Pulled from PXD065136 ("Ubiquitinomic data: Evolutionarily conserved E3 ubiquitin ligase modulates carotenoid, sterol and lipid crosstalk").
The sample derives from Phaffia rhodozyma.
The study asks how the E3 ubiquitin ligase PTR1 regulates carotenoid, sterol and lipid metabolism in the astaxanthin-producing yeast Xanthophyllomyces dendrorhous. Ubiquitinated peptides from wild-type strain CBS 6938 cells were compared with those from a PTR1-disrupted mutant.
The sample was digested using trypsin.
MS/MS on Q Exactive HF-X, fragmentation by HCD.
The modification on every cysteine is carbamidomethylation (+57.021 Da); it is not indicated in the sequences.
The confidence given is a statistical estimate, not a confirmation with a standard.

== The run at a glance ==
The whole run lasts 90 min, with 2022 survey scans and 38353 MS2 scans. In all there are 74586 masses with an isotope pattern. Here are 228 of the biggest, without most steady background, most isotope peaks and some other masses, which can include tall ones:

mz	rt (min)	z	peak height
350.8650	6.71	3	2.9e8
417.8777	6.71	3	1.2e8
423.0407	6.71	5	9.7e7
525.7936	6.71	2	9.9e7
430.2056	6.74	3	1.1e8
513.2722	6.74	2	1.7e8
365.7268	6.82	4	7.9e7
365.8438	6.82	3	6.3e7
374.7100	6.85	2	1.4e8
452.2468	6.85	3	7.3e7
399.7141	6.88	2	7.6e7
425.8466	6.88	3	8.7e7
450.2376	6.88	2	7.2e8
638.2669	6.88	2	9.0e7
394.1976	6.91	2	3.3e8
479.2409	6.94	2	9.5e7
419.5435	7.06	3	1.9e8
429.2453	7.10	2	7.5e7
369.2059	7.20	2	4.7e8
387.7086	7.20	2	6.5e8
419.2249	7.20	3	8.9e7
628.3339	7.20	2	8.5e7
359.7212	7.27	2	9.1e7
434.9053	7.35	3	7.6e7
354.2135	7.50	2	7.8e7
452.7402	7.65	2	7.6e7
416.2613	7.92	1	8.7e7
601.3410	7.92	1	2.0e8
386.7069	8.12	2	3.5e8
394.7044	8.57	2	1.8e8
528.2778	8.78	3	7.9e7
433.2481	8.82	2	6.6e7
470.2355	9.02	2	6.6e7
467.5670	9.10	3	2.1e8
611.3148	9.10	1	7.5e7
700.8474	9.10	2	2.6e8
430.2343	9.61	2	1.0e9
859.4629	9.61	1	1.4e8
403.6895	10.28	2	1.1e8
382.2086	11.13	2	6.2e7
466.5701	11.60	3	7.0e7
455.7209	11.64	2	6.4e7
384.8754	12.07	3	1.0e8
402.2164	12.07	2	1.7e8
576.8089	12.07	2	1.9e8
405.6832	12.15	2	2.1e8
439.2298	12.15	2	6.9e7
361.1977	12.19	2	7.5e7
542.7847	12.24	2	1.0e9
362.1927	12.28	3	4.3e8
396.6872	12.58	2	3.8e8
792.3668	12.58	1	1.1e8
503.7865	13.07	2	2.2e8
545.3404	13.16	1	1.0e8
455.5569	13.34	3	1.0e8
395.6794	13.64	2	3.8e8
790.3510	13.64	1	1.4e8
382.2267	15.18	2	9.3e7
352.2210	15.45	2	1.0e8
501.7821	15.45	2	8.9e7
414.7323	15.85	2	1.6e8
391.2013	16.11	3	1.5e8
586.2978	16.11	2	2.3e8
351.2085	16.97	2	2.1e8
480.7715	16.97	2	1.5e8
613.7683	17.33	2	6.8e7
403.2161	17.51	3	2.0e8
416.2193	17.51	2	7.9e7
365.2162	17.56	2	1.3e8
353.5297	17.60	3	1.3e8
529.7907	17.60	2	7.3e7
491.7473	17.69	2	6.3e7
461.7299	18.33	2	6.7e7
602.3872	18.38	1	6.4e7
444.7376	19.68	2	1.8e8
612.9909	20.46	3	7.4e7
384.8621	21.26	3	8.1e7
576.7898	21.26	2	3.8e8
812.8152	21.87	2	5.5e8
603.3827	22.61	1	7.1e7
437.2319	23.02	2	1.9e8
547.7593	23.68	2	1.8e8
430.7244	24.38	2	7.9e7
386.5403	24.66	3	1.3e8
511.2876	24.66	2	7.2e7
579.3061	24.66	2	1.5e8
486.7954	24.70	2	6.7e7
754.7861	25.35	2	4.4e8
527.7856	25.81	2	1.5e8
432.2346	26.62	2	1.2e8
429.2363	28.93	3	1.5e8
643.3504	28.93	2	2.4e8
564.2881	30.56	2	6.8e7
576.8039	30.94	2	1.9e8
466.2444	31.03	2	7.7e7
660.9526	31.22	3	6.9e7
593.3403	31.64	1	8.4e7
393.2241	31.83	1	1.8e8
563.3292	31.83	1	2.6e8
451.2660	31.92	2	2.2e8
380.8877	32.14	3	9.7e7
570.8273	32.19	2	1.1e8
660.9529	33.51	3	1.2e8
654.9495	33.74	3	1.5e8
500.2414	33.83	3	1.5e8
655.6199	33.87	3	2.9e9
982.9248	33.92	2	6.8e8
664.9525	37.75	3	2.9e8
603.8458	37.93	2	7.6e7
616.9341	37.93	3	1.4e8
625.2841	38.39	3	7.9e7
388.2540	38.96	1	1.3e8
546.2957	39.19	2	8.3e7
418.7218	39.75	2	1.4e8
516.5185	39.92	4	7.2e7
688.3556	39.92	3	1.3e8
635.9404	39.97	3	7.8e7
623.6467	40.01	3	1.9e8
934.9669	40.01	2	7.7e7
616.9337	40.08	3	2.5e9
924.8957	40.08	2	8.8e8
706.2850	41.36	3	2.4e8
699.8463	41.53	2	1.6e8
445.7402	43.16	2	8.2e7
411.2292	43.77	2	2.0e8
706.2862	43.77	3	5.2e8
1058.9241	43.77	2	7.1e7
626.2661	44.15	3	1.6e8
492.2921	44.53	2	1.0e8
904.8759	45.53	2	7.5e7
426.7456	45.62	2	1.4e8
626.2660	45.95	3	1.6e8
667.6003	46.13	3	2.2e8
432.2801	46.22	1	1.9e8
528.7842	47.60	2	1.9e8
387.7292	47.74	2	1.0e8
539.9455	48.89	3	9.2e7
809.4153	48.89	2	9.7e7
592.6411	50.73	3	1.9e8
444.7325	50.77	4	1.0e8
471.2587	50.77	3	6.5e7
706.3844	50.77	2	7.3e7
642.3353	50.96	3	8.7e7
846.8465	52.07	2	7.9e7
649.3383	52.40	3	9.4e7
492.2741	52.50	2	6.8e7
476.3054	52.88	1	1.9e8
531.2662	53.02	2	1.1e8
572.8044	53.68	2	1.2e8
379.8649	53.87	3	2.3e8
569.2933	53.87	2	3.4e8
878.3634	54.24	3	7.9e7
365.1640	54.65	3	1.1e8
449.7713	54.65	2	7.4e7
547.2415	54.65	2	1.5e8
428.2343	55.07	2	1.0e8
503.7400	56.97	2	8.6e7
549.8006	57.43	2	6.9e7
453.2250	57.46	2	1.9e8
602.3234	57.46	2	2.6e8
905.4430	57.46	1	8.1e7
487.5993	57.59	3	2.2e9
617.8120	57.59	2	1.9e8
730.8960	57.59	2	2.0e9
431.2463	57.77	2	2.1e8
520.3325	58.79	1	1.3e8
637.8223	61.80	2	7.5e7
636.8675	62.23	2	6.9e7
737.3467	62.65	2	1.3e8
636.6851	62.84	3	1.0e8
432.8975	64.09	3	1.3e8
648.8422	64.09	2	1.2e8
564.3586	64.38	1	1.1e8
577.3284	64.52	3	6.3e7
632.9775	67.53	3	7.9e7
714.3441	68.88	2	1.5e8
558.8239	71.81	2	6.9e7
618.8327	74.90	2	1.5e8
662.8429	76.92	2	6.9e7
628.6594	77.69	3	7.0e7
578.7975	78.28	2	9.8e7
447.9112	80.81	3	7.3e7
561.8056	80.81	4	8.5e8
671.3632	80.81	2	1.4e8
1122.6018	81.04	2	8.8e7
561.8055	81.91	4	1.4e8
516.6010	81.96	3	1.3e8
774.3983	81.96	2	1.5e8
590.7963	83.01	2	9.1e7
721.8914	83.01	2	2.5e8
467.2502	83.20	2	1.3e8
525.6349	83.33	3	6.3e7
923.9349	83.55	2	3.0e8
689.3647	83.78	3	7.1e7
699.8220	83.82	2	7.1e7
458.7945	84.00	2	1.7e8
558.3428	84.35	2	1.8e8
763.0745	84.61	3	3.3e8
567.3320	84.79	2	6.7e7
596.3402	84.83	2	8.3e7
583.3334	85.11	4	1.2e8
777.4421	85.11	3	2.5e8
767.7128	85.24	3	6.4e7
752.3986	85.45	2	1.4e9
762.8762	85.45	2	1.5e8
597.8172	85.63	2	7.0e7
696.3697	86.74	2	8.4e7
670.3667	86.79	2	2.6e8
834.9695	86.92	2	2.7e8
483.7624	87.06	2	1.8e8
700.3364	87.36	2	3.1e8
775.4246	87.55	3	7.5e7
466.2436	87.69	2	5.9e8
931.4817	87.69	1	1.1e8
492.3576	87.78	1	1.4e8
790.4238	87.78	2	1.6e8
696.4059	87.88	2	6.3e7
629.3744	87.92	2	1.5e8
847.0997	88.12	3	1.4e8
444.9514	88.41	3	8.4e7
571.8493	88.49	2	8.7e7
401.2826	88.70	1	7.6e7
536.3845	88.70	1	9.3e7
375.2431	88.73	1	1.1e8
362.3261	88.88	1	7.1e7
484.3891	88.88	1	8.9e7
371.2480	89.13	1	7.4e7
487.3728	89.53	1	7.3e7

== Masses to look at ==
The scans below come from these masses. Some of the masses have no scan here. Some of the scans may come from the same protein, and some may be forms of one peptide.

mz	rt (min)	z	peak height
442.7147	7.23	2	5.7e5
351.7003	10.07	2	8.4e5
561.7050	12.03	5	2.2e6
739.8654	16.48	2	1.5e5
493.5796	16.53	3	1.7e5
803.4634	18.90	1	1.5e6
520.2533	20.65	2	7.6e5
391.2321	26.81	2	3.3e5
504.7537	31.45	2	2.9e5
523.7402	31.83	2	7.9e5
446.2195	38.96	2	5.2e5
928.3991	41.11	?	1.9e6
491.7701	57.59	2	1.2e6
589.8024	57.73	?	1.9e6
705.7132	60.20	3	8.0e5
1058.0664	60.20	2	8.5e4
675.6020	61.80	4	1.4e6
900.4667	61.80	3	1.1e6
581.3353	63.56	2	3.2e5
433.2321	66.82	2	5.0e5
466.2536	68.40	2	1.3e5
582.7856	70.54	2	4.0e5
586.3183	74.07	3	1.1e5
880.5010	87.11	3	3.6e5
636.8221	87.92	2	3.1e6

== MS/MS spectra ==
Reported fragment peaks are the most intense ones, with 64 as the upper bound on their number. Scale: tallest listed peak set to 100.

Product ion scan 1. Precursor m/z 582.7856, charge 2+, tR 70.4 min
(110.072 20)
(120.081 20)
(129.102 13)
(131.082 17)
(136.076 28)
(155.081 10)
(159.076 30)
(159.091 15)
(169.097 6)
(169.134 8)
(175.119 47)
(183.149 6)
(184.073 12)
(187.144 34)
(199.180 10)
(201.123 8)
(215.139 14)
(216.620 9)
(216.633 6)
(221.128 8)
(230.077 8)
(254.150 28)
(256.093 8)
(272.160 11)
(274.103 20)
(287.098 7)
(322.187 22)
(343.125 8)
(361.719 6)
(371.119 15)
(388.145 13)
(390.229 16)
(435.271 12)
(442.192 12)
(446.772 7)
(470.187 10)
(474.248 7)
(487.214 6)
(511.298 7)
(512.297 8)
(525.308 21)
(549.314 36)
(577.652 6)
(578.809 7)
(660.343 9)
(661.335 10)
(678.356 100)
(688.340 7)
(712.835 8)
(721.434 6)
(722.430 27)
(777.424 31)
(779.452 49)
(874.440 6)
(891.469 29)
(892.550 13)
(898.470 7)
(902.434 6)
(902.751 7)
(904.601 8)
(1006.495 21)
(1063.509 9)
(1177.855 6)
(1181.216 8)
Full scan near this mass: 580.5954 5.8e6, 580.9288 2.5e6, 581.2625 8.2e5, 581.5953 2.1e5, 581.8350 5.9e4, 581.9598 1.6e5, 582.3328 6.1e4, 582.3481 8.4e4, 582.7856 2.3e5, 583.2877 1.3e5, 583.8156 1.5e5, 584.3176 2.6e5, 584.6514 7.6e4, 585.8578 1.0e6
Identified fragments: 175.12: y1 | 322.19: y2 | 435.27: y3 | 549.31: y4 | 678.36: y5 | 777.42: y6 | 891.47: y7 | 1006.50: y8 | 1063.51: y9 | 159.08: b2 | 274.10: b3 | 388.15: b4 | 487.21: b5 | 660.34: y5-H2O | 661.34: y5-NH3 | 874.44: y7-NH3 | 256.09: b3-H2O | 371.12: b4-NH3 | 470.19: b5-NH3 | 131.08: a2 | 230.08: internal-DN | 287.10: internal-GDN | 120.08: Imm-F
Candidates:
- TGDNVENLFR	99%
Protein: Gtp-binding protein rab5 (A0A0F7STW0, Phaffia rhodozyma)

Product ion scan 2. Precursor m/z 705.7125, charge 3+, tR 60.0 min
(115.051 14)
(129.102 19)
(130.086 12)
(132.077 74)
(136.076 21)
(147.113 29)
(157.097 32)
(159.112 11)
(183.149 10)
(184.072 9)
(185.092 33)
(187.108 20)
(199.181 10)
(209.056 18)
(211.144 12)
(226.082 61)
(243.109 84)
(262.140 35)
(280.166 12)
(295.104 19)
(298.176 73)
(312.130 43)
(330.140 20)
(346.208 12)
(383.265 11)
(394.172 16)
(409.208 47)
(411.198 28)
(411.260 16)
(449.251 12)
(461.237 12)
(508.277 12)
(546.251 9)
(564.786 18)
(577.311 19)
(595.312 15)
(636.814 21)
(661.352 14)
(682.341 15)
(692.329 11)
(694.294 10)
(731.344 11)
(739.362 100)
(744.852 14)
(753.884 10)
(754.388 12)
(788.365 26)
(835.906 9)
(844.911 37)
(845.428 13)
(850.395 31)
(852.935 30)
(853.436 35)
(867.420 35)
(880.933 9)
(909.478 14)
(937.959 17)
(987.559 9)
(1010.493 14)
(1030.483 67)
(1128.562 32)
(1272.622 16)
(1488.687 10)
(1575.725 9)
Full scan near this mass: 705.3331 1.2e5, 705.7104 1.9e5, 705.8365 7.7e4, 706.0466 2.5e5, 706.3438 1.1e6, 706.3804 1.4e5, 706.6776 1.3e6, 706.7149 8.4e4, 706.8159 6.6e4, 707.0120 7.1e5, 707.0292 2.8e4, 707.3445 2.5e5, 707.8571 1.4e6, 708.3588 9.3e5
Identified fragments: 147.11: y1 | 346.21: y3 | 461.24: y4 | 661.35: y6 | 1128.56: y10 | 564.79: y10^2 | 753.88: y13^2 | 852.94: y15^2 | 909.48: y16^2 | 185.09: b2 | 298.18: b3 | 411.26: b4 | 987.56: b9 | 129.10: y1-H2O | 130.09: y1-NH3 | 280.17: b3-H2O | 157.10: a2 | 383.27: a4 | 449.25: internal-LPTH | 577.31: internal-PTHLQ | 754.39: y13^2+i | 853.44: y15^2+i
Candidates:
- SPLLPTHLQPNQQTVDQAK	99%
Protein: HAM1-like N-terminal domain-containing protein (A0A0F7SG25, Phaffia rhodozyma)

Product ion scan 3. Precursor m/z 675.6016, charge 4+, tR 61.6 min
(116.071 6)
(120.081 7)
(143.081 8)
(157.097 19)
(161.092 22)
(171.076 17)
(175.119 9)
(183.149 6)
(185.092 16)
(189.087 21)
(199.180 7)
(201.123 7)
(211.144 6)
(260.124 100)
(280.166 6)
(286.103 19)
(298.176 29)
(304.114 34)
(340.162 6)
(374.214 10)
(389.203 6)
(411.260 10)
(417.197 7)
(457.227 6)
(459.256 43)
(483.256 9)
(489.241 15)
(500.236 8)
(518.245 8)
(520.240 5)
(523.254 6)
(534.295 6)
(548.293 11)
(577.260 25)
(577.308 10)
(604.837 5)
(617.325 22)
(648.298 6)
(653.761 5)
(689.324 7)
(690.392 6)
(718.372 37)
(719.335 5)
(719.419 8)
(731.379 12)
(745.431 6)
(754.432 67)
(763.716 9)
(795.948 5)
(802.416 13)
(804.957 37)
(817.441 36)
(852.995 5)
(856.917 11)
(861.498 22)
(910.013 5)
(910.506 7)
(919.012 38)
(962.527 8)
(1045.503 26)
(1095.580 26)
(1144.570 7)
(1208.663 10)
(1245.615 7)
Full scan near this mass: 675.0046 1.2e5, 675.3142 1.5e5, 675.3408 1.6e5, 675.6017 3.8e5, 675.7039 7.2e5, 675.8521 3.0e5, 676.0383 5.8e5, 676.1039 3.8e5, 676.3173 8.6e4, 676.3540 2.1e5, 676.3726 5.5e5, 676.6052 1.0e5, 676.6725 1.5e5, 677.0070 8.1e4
Compared with scan 2, this peptide measures about 584.26 Da heavier. Shared peaks include that scan's b2, b3 and b4. Moved by the same mass, divided by the ion's charge: scan 2's y1 to 731.38 (y5 here), y4 to 1045.50 (y8 here), y6 to 1245.62 (y10 here), y10^2 to 856.92 (y14^2 here).
Identified fragments: 175.12: y1 | 374.21: y3 | 489.24: y4 | 731.38: y5 | 802.42: y6 | 1045.50: y8 | 523.25: y8^2 | 1144.57: y9 | 1245.62: y10 | 856.92: y14^2 | 763.72: y19^3 | 185.09: b2 | 298.18: b3 | 411.26: b4 | 457.23: y7-NH3^2 | 280.17: b3-H2O | 534.30: b10-NH3^2 | 157.10: a2 | 340.16: internal-QPN | 577.31: internal-PTHLQ
Candidates:
- SPLLPTHLQPNQQTVDQAK(gg)DQAR	99%
Protein: HAM1-like N-terminal domain-containing protein (A0A0F7SG25, Phaffia rhodozyma)
Likely co-fragmented peptide: TSDLTPRPNIIVTGTPGTGK [z=3] - 189.09: b2 | 304.11: b3 | 417.20: b4 | 459.26: y5 | 518.25: b5 | 617.33: y7 | 718.37: y8 | 817.44: y9 | 1095.58: b10 | 1208.66: b11

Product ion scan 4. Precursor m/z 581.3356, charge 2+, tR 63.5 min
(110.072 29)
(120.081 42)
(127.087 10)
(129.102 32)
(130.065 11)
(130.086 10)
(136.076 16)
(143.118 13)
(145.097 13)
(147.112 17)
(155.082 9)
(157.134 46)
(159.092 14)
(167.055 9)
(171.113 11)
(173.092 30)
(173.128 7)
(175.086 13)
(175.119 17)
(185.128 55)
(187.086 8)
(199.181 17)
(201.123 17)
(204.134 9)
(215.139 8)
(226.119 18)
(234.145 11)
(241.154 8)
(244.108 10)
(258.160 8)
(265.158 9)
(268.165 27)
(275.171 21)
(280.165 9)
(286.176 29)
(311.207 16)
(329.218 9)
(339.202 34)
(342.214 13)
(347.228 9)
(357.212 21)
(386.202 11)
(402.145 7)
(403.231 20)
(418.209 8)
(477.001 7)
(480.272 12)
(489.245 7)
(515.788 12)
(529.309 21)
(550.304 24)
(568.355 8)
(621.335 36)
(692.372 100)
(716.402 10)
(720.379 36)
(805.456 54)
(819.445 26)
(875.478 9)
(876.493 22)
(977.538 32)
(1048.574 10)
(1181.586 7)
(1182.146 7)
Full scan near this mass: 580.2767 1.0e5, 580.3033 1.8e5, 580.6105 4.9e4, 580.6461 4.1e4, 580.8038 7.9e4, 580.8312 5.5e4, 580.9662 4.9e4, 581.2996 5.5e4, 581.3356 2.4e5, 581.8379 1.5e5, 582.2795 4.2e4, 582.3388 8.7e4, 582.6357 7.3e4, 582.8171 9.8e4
Identified fragments: 147.11: y1 | 204.13: y2 | 275.17: y3 | 403.23: y4 | 550.30: y5 | 621.34: y6 | 692.37: y7 | 805.46: y8 | 876.49: y9 | 977.54: y10 | 1048.57: y11 | 185.13: b2 | 286.18: b3 | 357.21: b4 | 129.10: y1-H2O | 130.09: y1-NH3 | 386.20: y4-NH3 | 480.27: y10-H2O^2 | 515.79: y11-H2O^2 | 268.17: b3-H2O | 339.20: b4-H2O | 157.13: a2 | 329.22: a4 | 145.10: internal-AT-CO | 155.08: internal-AT-H2O | 173.09: internal-AT | 418.21: internal-AAFQ | 120.08: Imm-F
Candidates:
- IATAIAAFQAGK	99%
Protein: HAM1-like N-terminal domain-containing protein (A0A0F7SG25, Phaffia rhodozyma)

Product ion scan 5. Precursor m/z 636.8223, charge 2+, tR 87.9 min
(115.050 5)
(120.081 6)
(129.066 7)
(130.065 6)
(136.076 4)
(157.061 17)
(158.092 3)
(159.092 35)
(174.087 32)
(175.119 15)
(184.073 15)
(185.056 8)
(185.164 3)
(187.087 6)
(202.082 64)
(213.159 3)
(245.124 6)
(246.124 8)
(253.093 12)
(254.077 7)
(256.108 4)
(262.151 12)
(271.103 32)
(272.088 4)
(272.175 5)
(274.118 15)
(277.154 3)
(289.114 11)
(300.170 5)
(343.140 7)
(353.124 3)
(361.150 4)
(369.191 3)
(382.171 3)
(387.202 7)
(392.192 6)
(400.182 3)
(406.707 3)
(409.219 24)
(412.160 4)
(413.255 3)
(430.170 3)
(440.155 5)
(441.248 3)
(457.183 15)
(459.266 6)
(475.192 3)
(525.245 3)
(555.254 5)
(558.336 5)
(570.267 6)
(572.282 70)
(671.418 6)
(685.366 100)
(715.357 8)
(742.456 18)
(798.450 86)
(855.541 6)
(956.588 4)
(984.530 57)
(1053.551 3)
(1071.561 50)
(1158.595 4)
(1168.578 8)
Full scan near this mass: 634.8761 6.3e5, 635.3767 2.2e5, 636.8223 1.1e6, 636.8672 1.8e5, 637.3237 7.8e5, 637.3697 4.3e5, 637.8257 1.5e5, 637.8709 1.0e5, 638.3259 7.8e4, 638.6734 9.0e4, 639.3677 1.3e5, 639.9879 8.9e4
Identified fragments: 175.12: y1 | 262.15: y2 | 409.22: y3 | 572.28: y4 | 685.37: y5 | 798.45: y6 | 984.53: y7 | 1071.56: y8 | 1158.60: y9 | 202.08: b2 | 289.11: b3 | 475.19: b4 | 158.09: y1-NH3 | 245.12: y2-NH3 | 392.19: y3-NH3 | 555.25: y4-NH3 | 1053.55: y8-H2O | 184.07: b2-H2O | 185.06: b2-NH3 | 271.10: b3-H2O | 272.09: b3-NH3 | 457.18: b4-H2O | 570.27: b5-H2O | 174.09: a2 | 246.12: internal-SW-CO | 256.11: internal-SW-H2O | 272.18: internal-WL-CO | 274.12: internal-SW | 277.15: internal-LY | 300.17: internal-WL | 343.14: internal-SSW-H2O | 361.15: internal-SSW | 369.19: internal-SWL-H2O | 387.20: internal-SWL | 413.26: internal-WLL | 120.08: Imm-F | 136.08: Imm-Y | 159.09: Imm-W
Candidates:
- NSSWLLYFSR	99%
Protein: HAM1-like N-terminal domain-containing protein (A0A0F7SG25, Phaffia rhodozyma)

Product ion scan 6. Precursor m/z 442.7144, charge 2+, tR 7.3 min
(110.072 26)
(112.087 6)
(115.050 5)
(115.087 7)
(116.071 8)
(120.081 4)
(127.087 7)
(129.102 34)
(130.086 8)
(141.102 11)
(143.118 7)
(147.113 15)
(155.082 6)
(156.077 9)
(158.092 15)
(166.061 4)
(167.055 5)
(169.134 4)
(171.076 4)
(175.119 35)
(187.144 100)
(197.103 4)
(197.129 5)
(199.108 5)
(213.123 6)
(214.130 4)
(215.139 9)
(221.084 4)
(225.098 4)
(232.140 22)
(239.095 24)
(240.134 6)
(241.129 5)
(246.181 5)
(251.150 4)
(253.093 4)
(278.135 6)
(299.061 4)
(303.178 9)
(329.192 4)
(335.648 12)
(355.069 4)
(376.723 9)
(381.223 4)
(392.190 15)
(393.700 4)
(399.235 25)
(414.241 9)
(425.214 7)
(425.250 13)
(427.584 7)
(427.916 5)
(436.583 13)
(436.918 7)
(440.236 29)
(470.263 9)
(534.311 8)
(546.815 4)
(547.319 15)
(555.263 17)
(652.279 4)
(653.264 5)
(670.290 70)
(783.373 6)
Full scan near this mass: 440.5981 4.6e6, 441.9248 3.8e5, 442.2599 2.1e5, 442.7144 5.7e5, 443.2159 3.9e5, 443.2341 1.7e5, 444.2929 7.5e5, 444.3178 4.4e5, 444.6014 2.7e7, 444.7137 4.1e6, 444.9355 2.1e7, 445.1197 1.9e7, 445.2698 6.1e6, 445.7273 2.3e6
Identified fragments: 175.12: y1 | 303.18: y2 | 440.24: y3 | 555.26: y4 | 278.14: y4^2 | 670.29: y5 | 335.65: y5^2 | 783.37: y6 | 392.19: y6^2 | 215.14: b2 | 158.09: y1-NH3 | 652.28: y5-H2O | 653.26: y5-NH3 | 197.13: b2-H2O | 187.14: a2 | 225.10: internal-DH-CO | 253.09: internal-DH | 110.07: Imm-H | 112.09: Imm-R-NH3
Candidates:
- TLDDHQR	99%
Protein: Protein LST8 homolog (A0A0F7SNN1, Phaffia rhodozyma)

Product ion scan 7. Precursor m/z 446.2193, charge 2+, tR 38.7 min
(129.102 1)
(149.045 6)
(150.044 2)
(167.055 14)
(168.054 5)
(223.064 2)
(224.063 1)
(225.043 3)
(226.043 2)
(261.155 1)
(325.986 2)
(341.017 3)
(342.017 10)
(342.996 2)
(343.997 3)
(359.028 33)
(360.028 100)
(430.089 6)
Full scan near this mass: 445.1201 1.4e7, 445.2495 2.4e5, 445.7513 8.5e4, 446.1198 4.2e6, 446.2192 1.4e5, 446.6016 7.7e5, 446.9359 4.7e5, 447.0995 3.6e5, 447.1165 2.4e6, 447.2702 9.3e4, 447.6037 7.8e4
Identified fragments: -
Candidates:
- SSDLWQR	60%
- anything else	40%
Protein: HAM1-like N-terminal domain-containing protein (A0A0F7SG25, Phaffia rhodozyma), if the peptide is right

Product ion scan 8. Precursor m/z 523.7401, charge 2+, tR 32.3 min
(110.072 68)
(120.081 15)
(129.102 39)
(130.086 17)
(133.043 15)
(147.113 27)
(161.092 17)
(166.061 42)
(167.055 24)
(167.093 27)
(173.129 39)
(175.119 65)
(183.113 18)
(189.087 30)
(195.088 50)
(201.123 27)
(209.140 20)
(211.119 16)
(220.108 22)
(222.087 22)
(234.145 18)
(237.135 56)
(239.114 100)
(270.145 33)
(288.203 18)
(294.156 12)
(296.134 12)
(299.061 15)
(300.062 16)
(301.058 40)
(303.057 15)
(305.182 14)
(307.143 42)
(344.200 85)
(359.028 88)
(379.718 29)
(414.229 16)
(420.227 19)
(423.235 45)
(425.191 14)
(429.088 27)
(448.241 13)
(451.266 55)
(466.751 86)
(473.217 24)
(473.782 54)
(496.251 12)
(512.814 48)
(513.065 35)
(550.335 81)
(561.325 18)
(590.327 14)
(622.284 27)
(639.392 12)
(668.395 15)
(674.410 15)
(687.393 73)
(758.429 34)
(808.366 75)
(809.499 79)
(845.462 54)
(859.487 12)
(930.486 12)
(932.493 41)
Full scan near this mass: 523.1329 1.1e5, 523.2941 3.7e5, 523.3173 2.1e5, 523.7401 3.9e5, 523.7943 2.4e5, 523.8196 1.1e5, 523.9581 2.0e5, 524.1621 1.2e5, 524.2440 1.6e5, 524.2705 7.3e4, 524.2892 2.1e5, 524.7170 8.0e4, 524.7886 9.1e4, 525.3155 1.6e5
Identified fragments: 147.11: y1 | 307.14: y2 | 420.23: y3 | 622.28: y5 | 808.37: y6 | 473.22: y7^2 | 239.11: b2 | 425.19: b3 | 129.10: y1-H2O | 130.09: y1-NH3 | 211.12: a2 | 110.07: Imm-H | 133.04: Imm-C(cam)
Candidates:
- THWSDLCK	99%
Protein: Endoplasmic reticulum protein EP58, contains filamin rod domain and KDEL motif (A0A0F7SQT6, Phaffia rhodozyma)
Likely co-fragmented peptide: LSSAHVYLR [z=2] - 175.12: y1 | 201.12: b2 | 288.20: y2 | 451.27: y3 | 496.25: b5 | 550.34: y4 | 687.39: y5 | 758.43: y6 | 845.46: y7 | 932.49: y8

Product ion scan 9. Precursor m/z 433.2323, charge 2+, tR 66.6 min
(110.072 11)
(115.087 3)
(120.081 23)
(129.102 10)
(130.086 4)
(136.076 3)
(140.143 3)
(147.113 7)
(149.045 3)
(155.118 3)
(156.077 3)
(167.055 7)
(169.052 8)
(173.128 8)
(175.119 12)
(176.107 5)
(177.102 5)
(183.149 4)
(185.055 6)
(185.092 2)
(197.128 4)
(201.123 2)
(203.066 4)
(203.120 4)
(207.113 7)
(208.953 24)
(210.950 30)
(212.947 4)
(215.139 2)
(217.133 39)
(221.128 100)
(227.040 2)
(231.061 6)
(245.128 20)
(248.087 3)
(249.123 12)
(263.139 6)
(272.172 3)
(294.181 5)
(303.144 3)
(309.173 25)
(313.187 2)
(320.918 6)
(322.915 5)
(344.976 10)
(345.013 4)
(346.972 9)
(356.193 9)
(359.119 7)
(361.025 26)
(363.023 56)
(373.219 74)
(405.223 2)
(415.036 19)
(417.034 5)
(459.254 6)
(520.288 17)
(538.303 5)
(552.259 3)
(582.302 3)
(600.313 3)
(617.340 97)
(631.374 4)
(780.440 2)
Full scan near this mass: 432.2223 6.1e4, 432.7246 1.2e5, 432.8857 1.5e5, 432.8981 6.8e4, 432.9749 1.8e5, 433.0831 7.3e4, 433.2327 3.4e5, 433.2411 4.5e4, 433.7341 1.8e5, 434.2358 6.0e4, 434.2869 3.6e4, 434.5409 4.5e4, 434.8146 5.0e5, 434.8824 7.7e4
Identified fragments: 175.12: y1 | 373.22: y3 | 520.29: y4 | 617.34: y5 | 309.17: y5^2 | 249.12: b2 | 356.19: y3-NH3 | 600.31: y5-NH3 | 221.13: a2 | 217.13: internal-FP-CO | 245.13: internal-FP | 120.08: Imm-F
Candidates:
- TFPFPTR	85%
- anything else	15%
Protein: Ankyrin repeat protein (A0A0F7SG23, Phaffia rhodozyma)

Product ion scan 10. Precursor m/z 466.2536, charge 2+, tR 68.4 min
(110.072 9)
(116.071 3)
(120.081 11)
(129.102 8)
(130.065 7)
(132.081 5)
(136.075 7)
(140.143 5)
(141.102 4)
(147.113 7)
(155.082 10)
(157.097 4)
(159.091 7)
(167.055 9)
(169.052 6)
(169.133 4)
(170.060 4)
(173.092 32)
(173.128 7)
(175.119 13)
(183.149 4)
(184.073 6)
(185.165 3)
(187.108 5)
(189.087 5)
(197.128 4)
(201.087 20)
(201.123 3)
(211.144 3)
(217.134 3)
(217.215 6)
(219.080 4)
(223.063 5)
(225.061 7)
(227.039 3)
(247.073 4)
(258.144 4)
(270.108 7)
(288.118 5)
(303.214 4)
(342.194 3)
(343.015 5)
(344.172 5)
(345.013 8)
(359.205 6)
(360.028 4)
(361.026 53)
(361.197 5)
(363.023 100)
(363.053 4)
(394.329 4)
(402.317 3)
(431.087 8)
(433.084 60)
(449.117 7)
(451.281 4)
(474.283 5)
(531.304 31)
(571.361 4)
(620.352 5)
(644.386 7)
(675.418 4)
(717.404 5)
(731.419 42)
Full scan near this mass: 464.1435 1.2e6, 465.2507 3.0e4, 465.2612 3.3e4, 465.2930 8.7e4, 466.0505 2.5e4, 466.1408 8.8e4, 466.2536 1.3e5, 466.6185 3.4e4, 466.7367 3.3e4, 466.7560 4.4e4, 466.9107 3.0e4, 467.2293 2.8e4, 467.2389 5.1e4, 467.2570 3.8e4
Identified fragments: 175.12: y1 | 361.20: y2 | 474.28: y3 | 531.30: y4 | 644.39: y5 | 731.42: y6 | 201.09: b2 | 288.12: b3 | 344.17: y2-NH3 | 270.11: b3-H2O | 173.09: a2 | 258.14: internal-SLG | 159.09: Imm-W
Candidates:
- AESLGLWR	99%
Protein: HAM1-like N-terminal domain-containing protein (A0A0F7SG25, Phaffia rhodozyma)

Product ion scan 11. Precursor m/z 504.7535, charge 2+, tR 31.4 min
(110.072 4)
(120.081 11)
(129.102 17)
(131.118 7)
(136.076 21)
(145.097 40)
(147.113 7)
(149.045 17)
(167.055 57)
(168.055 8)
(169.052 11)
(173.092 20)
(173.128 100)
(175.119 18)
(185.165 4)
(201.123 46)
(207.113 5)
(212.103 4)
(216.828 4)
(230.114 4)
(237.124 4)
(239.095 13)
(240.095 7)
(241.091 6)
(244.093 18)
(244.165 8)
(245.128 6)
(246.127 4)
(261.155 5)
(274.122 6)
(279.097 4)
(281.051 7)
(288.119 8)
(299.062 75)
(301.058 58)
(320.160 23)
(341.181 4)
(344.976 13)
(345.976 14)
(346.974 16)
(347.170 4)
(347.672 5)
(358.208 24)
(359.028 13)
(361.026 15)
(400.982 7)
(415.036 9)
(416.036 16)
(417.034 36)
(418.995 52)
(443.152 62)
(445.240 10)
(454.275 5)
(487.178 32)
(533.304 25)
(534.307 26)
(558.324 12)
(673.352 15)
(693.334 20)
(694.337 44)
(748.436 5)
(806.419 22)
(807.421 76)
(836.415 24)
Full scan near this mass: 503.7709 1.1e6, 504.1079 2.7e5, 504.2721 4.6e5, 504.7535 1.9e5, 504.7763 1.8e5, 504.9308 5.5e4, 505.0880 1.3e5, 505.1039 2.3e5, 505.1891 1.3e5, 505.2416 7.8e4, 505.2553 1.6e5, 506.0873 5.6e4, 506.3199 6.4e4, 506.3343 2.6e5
Identified fragments: 147.11: y1 | 261.16: y2 | 358.21: y3 | 445.24: y4 | 558.32: y5 | 673.35: y6 | 836.42: y7 | 173.09: b2 | 129.10: y1-H2O | 341.18: y3-NH3 | 145.10: a2 | 136.08: Imm-Y
Candidates:
- TAYDLSPNK	90%
Protein: Ankyrin repeat protein (A0A0F7SG23, Phaffia rhodozyma)

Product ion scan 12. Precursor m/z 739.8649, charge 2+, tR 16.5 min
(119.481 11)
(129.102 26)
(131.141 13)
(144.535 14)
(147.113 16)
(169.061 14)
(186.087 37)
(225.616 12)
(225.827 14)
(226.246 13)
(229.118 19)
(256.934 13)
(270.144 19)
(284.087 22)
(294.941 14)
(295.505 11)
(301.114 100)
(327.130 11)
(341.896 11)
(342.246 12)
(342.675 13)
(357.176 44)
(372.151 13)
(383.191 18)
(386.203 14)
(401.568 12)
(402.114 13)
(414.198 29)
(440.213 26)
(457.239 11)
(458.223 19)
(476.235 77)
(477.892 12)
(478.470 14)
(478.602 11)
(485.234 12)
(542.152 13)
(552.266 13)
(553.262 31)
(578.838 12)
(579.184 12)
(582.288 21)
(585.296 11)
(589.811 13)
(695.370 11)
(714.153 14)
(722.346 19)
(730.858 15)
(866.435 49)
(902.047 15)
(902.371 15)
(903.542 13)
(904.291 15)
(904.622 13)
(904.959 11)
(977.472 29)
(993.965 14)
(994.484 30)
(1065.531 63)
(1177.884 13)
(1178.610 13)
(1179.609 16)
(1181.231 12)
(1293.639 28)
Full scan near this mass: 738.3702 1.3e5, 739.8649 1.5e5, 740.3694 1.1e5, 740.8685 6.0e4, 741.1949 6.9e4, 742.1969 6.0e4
Identified fragments: 147.11: y1 | 695.37: y5 | 866.44: y7 | 994.48: y8 | 1065.53: y9 | 1178.61: y10 | 589.81: y10^2 | 1293.64: y11 | 186.09: b2 | 301.11: b3 | 414.20: b4 | 485.23: b5 | 129.10: y1-H2O | 977.47: y8-NH3 | 169.06: b2-NH3 | 284.09: b3-NH3 | 386.20: a4 | 457.24: a5 | 730.86: precursor-H2O^2 | 357.18: internal-QDL | 372.15: internal-NEQ | 1179.61: y10+i
Candidates:
- GQDLAQGNEQYKK	99%
Protein: HAM1-like N-terminal domain-containing protein (A0A0F7SG25, Phaffia rhodozyma)

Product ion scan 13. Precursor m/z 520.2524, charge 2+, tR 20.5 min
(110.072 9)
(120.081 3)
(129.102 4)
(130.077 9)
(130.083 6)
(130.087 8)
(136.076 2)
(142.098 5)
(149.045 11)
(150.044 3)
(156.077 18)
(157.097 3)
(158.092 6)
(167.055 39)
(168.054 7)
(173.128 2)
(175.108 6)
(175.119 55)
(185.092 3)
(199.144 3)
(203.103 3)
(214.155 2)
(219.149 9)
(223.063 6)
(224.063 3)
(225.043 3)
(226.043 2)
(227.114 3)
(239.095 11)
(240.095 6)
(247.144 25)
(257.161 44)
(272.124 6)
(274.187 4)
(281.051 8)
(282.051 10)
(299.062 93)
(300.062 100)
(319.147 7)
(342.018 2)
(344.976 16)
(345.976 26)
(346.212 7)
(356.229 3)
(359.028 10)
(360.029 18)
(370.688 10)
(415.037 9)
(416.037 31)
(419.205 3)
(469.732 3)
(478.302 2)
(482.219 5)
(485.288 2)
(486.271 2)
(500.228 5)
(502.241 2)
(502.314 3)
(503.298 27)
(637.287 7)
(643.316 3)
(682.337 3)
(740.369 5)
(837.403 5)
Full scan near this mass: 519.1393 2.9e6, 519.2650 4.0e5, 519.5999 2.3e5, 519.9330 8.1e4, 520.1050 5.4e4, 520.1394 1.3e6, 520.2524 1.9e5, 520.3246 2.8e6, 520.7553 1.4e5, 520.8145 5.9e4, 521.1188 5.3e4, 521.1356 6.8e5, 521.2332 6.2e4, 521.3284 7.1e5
Identified fragments: -
Candidates: no confident match

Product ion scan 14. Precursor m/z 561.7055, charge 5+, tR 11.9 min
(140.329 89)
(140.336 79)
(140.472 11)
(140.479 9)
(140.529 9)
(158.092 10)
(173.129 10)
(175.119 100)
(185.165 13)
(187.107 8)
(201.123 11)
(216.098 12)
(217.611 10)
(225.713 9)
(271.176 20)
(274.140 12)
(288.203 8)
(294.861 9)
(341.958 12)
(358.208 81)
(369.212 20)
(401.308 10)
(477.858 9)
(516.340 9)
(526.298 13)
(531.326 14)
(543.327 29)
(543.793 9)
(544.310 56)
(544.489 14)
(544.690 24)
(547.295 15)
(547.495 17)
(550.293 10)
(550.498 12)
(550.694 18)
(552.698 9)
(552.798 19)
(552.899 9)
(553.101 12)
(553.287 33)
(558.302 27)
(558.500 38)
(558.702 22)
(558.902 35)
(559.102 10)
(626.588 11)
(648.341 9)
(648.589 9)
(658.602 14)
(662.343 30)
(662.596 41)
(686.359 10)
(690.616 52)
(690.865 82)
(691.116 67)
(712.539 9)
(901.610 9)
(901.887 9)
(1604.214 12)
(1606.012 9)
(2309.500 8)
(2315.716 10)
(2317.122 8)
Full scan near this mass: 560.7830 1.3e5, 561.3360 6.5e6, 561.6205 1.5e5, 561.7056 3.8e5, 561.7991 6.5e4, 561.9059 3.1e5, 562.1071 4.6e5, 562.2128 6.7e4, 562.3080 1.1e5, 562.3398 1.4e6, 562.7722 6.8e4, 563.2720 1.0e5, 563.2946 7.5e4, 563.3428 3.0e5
Identified fragments: -
Candidates: no confident match

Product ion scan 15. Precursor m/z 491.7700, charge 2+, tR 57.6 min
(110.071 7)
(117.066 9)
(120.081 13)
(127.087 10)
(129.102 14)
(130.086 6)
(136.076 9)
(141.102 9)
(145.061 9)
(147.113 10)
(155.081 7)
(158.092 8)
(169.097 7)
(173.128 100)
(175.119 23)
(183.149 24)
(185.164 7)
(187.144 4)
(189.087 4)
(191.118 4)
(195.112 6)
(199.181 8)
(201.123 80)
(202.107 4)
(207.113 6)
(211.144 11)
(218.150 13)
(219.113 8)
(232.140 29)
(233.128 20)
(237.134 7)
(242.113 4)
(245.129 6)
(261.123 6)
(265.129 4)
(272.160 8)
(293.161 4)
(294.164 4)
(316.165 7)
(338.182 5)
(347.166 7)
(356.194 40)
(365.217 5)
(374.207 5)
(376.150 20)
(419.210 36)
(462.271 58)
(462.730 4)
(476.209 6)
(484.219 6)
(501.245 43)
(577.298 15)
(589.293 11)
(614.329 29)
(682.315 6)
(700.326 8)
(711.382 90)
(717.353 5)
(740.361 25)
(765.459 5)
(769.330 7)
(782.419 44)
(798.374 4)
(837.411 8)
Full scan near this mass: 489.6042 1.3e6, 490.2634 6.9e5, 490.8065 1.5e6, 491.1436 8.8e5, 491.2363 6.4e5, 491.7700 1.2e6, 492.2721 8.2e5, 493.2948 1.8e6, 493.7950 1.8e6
Identified fragments: 175.12: y1 | 338.18: y2 | 501.25: y3 | 614.33: y4 | 711.38: y5 | 356.19: y5^2 | 782.42: y6 | 201.12: b2 | 272.16: b3 | 158.09: y1-NH3 | 484.22: y3-NH3 | 173.13: a2 | 141.10: internal-AP-CO | 169.10: internal-AP | 183.15: internal-PI-CO | 211.14: internal-PI | 374.21: internal-PIY | 136.08: Imm-Y
Candidates:
- SLAPIYYR	99%
Protein: Gtp-binding protein rab5 (A0A0F7STW0, Phaffia rhodozyma)

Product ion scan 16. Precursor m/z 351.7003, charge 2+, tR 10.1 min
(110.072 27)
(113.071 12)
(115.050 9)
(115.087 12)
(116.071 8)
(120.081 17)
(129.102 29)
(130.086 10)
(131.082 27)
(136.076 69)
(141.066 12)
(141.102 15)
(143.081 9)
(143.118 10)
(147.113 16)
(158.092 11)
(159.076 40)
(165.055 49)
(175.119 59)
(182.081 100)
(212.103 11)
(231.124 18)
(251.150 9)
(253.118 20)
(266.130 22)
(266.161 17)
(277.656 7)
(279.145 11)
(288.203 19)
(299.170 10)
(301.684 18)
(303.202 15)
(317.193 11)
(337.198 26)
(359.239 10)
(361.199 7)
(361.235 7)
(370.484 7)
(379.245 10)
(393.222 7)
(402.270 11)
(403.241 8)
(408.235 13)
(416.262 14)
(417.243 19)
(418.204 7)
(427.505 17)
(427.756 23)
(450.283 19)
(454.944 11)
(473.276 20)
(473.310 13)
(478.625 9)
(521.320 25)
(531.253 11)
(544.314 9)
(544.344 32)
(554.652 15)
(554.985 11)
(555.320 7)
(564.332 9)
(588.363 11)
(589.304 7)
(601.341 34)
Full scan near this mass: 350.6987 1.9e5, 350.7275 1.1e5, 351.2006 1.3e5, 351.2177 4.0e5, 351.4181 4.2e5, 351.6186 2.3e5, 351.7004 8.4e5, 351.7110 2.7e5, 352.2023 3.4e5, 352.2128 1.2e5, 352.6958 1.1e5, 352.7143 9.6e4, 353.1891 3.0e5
Identified fragments: 175.12: y1 | 288.20: y2 | 359.24: y3 | 601.34: y6 | 159.08: b2 | 158.09: y1-NH3 | 141.07: b2-H2O | 212.10: b3-H2O | 131.08: a2 | 299.17: internal-NAL
Candidates:
- TGANALR	90%
Protein: HAM1-like N-terminal domain-containing protein (A0A0F7SG25, Phaffia rhodozyma)

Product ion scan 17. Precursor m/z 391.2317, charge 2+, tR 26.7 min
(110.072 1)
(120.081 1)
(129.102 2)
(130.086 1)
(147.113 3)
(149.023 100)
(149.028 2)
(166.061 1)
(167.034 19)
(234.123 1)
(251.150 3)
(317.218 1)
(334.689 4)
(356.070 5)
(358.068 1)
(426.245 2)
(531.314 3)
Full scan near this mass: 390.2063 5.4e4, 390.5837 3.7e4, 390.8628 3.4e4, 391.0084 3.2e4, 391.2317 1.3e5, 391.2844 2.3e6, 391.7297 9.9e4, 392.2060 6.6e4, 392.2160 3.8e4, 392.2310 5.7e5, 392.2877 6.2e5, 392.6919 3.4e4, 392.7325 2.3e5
Identified fragments: 147.11: y1 | 317.22: y3 | 531.31: y5 | 334.69: y6^2 | 251.15: b2 | 129.10: y1-H2O | 130.09: y1-NH3 | 110.07: Imm-H
Candidates:
- LHVDGLK	90%
Protein: HAM1-like N-terminal domain-containing protein (A0A0F7SG25, Phaffia rhodozyma)

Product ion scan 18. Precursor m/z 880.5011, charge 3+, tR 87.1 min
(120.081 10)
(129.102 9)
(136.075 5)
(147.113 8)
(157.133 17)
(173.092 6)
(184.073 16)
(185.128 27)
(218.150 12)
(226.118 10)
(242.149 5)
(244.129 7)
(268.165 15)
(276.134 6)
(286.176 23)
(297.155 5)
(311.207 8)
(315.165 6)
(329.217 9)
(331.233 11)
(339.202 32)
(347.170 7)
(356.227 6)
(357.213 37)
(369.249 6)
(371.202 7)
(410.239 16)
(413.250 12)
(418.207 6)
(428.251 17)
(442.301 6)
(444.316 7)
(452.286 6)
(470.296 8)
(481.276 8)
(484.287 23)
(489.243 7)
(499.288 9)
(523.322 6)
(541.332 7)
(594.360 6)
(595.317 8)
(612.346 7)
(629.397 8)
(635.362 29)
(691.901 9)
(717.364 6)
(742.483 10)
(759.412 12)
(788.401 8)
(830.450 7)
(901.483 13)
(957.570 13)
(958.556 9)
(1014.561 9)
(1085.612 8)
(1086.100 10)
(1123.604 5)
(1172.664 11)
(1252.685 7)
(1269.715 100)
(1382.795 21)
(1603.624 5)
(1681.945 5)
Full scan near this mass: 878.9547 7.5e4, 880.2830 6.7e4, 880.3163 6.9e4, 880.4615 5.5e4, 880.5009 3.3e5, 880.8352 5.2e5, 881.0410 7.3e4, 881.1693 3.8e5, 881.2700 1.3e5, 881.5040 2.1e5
Compared with scan 4, this peptide measures about 1477.82 Da heavier. Recurring here: scan 4's b2, b3, b4 and y1. Shifted by that mass: that scan's y2 to 1681.95 (y15 here).
Identified fragments: 147.11: y1 | 218.15: y2 | 331.23: y3 | 444.32: y4 | 629.40: y6 | 742.48: y7 | 957.57: y9 | 1172.66: y11 | 1269.72: y12 | 635.36: y12^2 | 1382.80: y13 | 691.90: y13^2 | 1681.95: y15 | 1014.56: y18^2 | 185.13: b2 | 286.18: b3 | 357.21: b4 | 470.30: b5 | 541.33: b6 | 129.10: y1-H2O | 1252.69: y12-NH3 | 268.17: b3-H2O | 339.20: b4-H2O | 452.29: b5-H2O | 523.32: b6-H2O | 594.36: b7-H2O | 157.13: a2 | 329.22: a4 | 442.30: a5 | 173.09: internal-AT | 226.12: internal-ATA-H2O | 242.15: internal-QL | 244.13: internal-ATA | 276.13: internal-FQ | 347.17: internal-AFQ | 356.23: internal-K(gg)L | 369.25: internal-ALLA | 371.20: internal-AGK(gg) | 413.25: internal-GK(gg)L | 418.21: internal-AAFQ | 484.29: internal-AGK(gg)L | 120.08: Imm-F
Candidates:
- IATAIAAFQAGK(gg)LPSQSQLNALLAK	99%
Protein: HAM1-like N-terminal domain-containing protein (A0A0F7SG25, Phaffia rhodozyma)

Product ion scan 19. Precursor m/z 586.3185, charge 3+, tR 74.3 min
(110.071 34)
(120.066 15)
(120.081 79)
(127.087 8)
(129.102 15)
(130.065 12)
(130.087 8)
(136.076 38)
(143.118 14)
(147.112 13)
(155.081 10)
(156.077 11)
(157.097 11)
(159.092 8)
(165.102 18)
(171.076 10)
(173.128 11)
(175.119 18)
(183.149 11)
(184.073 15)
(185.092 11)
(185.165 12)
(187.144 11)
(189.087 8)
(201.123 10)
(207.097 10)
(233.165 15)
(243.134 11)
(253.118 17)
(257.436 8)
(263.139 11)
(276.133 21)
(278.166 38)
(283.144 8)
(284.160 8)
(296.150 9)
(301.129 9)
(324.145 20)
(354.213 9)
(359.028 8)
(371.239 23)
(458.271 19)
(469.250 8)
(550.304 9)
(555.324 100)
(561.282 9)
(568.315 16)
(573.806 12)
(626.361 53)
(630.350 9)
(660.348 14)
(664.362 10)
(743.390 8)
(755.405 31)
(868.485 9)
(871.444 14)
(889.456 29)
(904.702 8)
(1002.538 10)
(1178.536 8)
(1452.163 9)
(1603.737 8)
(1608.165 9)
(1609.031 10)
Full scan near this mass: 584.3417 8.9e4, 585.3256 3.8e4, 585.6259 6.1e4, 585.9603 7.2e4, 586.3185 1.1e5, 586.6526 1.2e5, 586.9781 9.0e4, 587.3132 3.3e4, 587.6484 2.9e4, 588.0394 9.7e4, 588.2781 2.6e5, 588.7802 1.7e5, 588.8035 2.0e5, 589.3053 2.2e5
Identified fragments: 175.12: y1 | 371.24: y3 | 458.27: y4 | 555.32: y5 | 278.17: y5^2 | 626.36: y6 | 755.41: y7 | 868.49: y8 | 561.28: b4 | 660.35: b5 | 889.46: b7 | 1002.54: b8 | 354.21: y3-NH3 | 743.39: b6-H2O | 871.44: b7-H2O | 233.17: a2 | 157.10: internal-PS-CO | 173.13: internal-VT-CO | 185.09: internal-PS | 201.12: internal-VT | 243.13: internal-IE | 284.16: internal-SPV | 301.13: internal-YH | 110.07: Imm-H | 120.08: Imm-F | 136.08: Imm-Y
Candidates:
- FLYHVTQIEAPSPVR	99%
Protein: HAM1-like N-terminal domain-containing protein (A0A0F7SG25, Phaffia rhodozyma)

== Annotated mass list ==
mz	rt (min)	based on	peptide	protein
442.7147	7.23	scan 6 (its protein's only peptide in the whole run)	TLDDHQR	Protein LST8 homolog (A0A0F7SNN1) (rests on one peptide)
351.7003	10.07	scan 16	TGANALR	HAM1-like N-terminal domain-containing protein (A0A0F7SG25)
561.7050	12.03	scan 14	unknown	-
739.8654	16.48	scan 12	GQDLAQGNEQYKK	HAM1-like N-terminal domain-containing protein (A0A0F7SG25)
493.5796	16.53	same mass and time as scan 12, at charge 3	GQDLAQGNEQYKK	HAM1-like N-terminal domain-containing protein (A0A0F7SG25)
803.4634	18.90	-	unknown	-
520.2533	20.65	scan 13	unknown	-
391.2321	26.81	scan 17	LHVDGLK	HAM1-like N-terminal domain-containing protein (A0A0F7SG25)
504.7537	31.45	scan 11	TAYDLSPNK	Ankyrin repeat protein (A0A0F7SG23)
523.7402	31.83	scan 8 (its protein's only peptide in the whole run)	THWSDLCK	Endoplasmic reticulum protein EP58, contains filamin rod domain and KDEL motif (A0A0F7SQT6) (rests on one peptide)
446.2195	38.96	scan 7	SSDLWQR (uncertain)	HAM1-like N-terminal domain-containing protein (A0A0F7SG25), if the peptide is right
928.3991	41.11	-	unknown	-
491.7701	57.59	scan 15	SLAPIYYR	Gtp-binding protein rab5 (A0A0F7STW0)
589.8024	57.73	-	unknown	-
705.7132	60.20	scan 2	SPLLPTHLQPNQQTVDQAK	HAM1-like N-terminal domain-containing protein (A0A0F7SG25)
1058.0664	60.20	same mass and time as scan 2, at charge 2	SPLLPTHLQPNQQTVDQAK	HAM1-like N-terminal domain-containing protein (A0A0F7SG25)
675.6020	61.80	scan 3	SPLLPTHLQPNQQTVDQAK(gg)DQAR	HAM1-like N-terminal domain-containing protein (A0A0F7SG25)
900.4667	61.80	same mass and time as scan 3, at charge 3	SPLLPTHLQPNQQTVDQAK(gg)DQAR	HAM1-like N-terminal domain-containing protein (A0A0F7SG25)
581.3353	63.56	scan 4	IATAIAAFQAGK	HAM1-like N-terminal domain-containing protein (A0A0F7SG25)
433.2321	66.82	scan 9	TFPFPTR	Ankyrin repeat protein (A0A0F7SG23)
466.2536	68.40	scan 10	AESLGLWR	HAM1-like N-terminal domain-containing protein (A0A0F7SG25)
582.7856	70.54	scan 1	TGDNVENLFR	Gtp-binding protein rab5 (A0A0F7STW0)
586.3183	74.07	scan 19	FLYHVTQIEAPSPVR	HAM1-like N-terminal domain-containing protein (A0A0F7SG25)
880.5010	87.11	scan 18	IATAIAAFQAGK(gg)LPSQSQLNALLAK	HAM1-like N-terminal domain-containing protein (A0A0F7SG25)
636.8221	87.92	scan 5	NSSWLLYFSR	HAM1-like N-terminal domain-containing protein (A0A0F7SG25)

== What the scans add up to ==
- Scans 1 and 15: 2 peptides of Gtp-binding protein rab5 (A0A0F7STW0, Phaffia rhodozyma). These scans cover residues 69-76 and 153-162 of its 207 residues.
- Scans 2, 3, 4, 5, 10, 12, 16, 17, 18 and 19: 10 peptides of HAM1-like N-terminal domain-containing protein (A0A0F7SG25, Phaffia rhodozyma). These scans cover residues 6-28, 34-58, 113-127, 403-415, 457-471, 546-552 and 623-632 of its 801 residues. Scan 7 may belong here too.
- Scans 9 and 11: 2 peptides of Ankyrin repeat protein (A0A0F7SG23, Phaffia rhodozyma). These scans cover residues 309-315 and 510-518 of its 655 residues.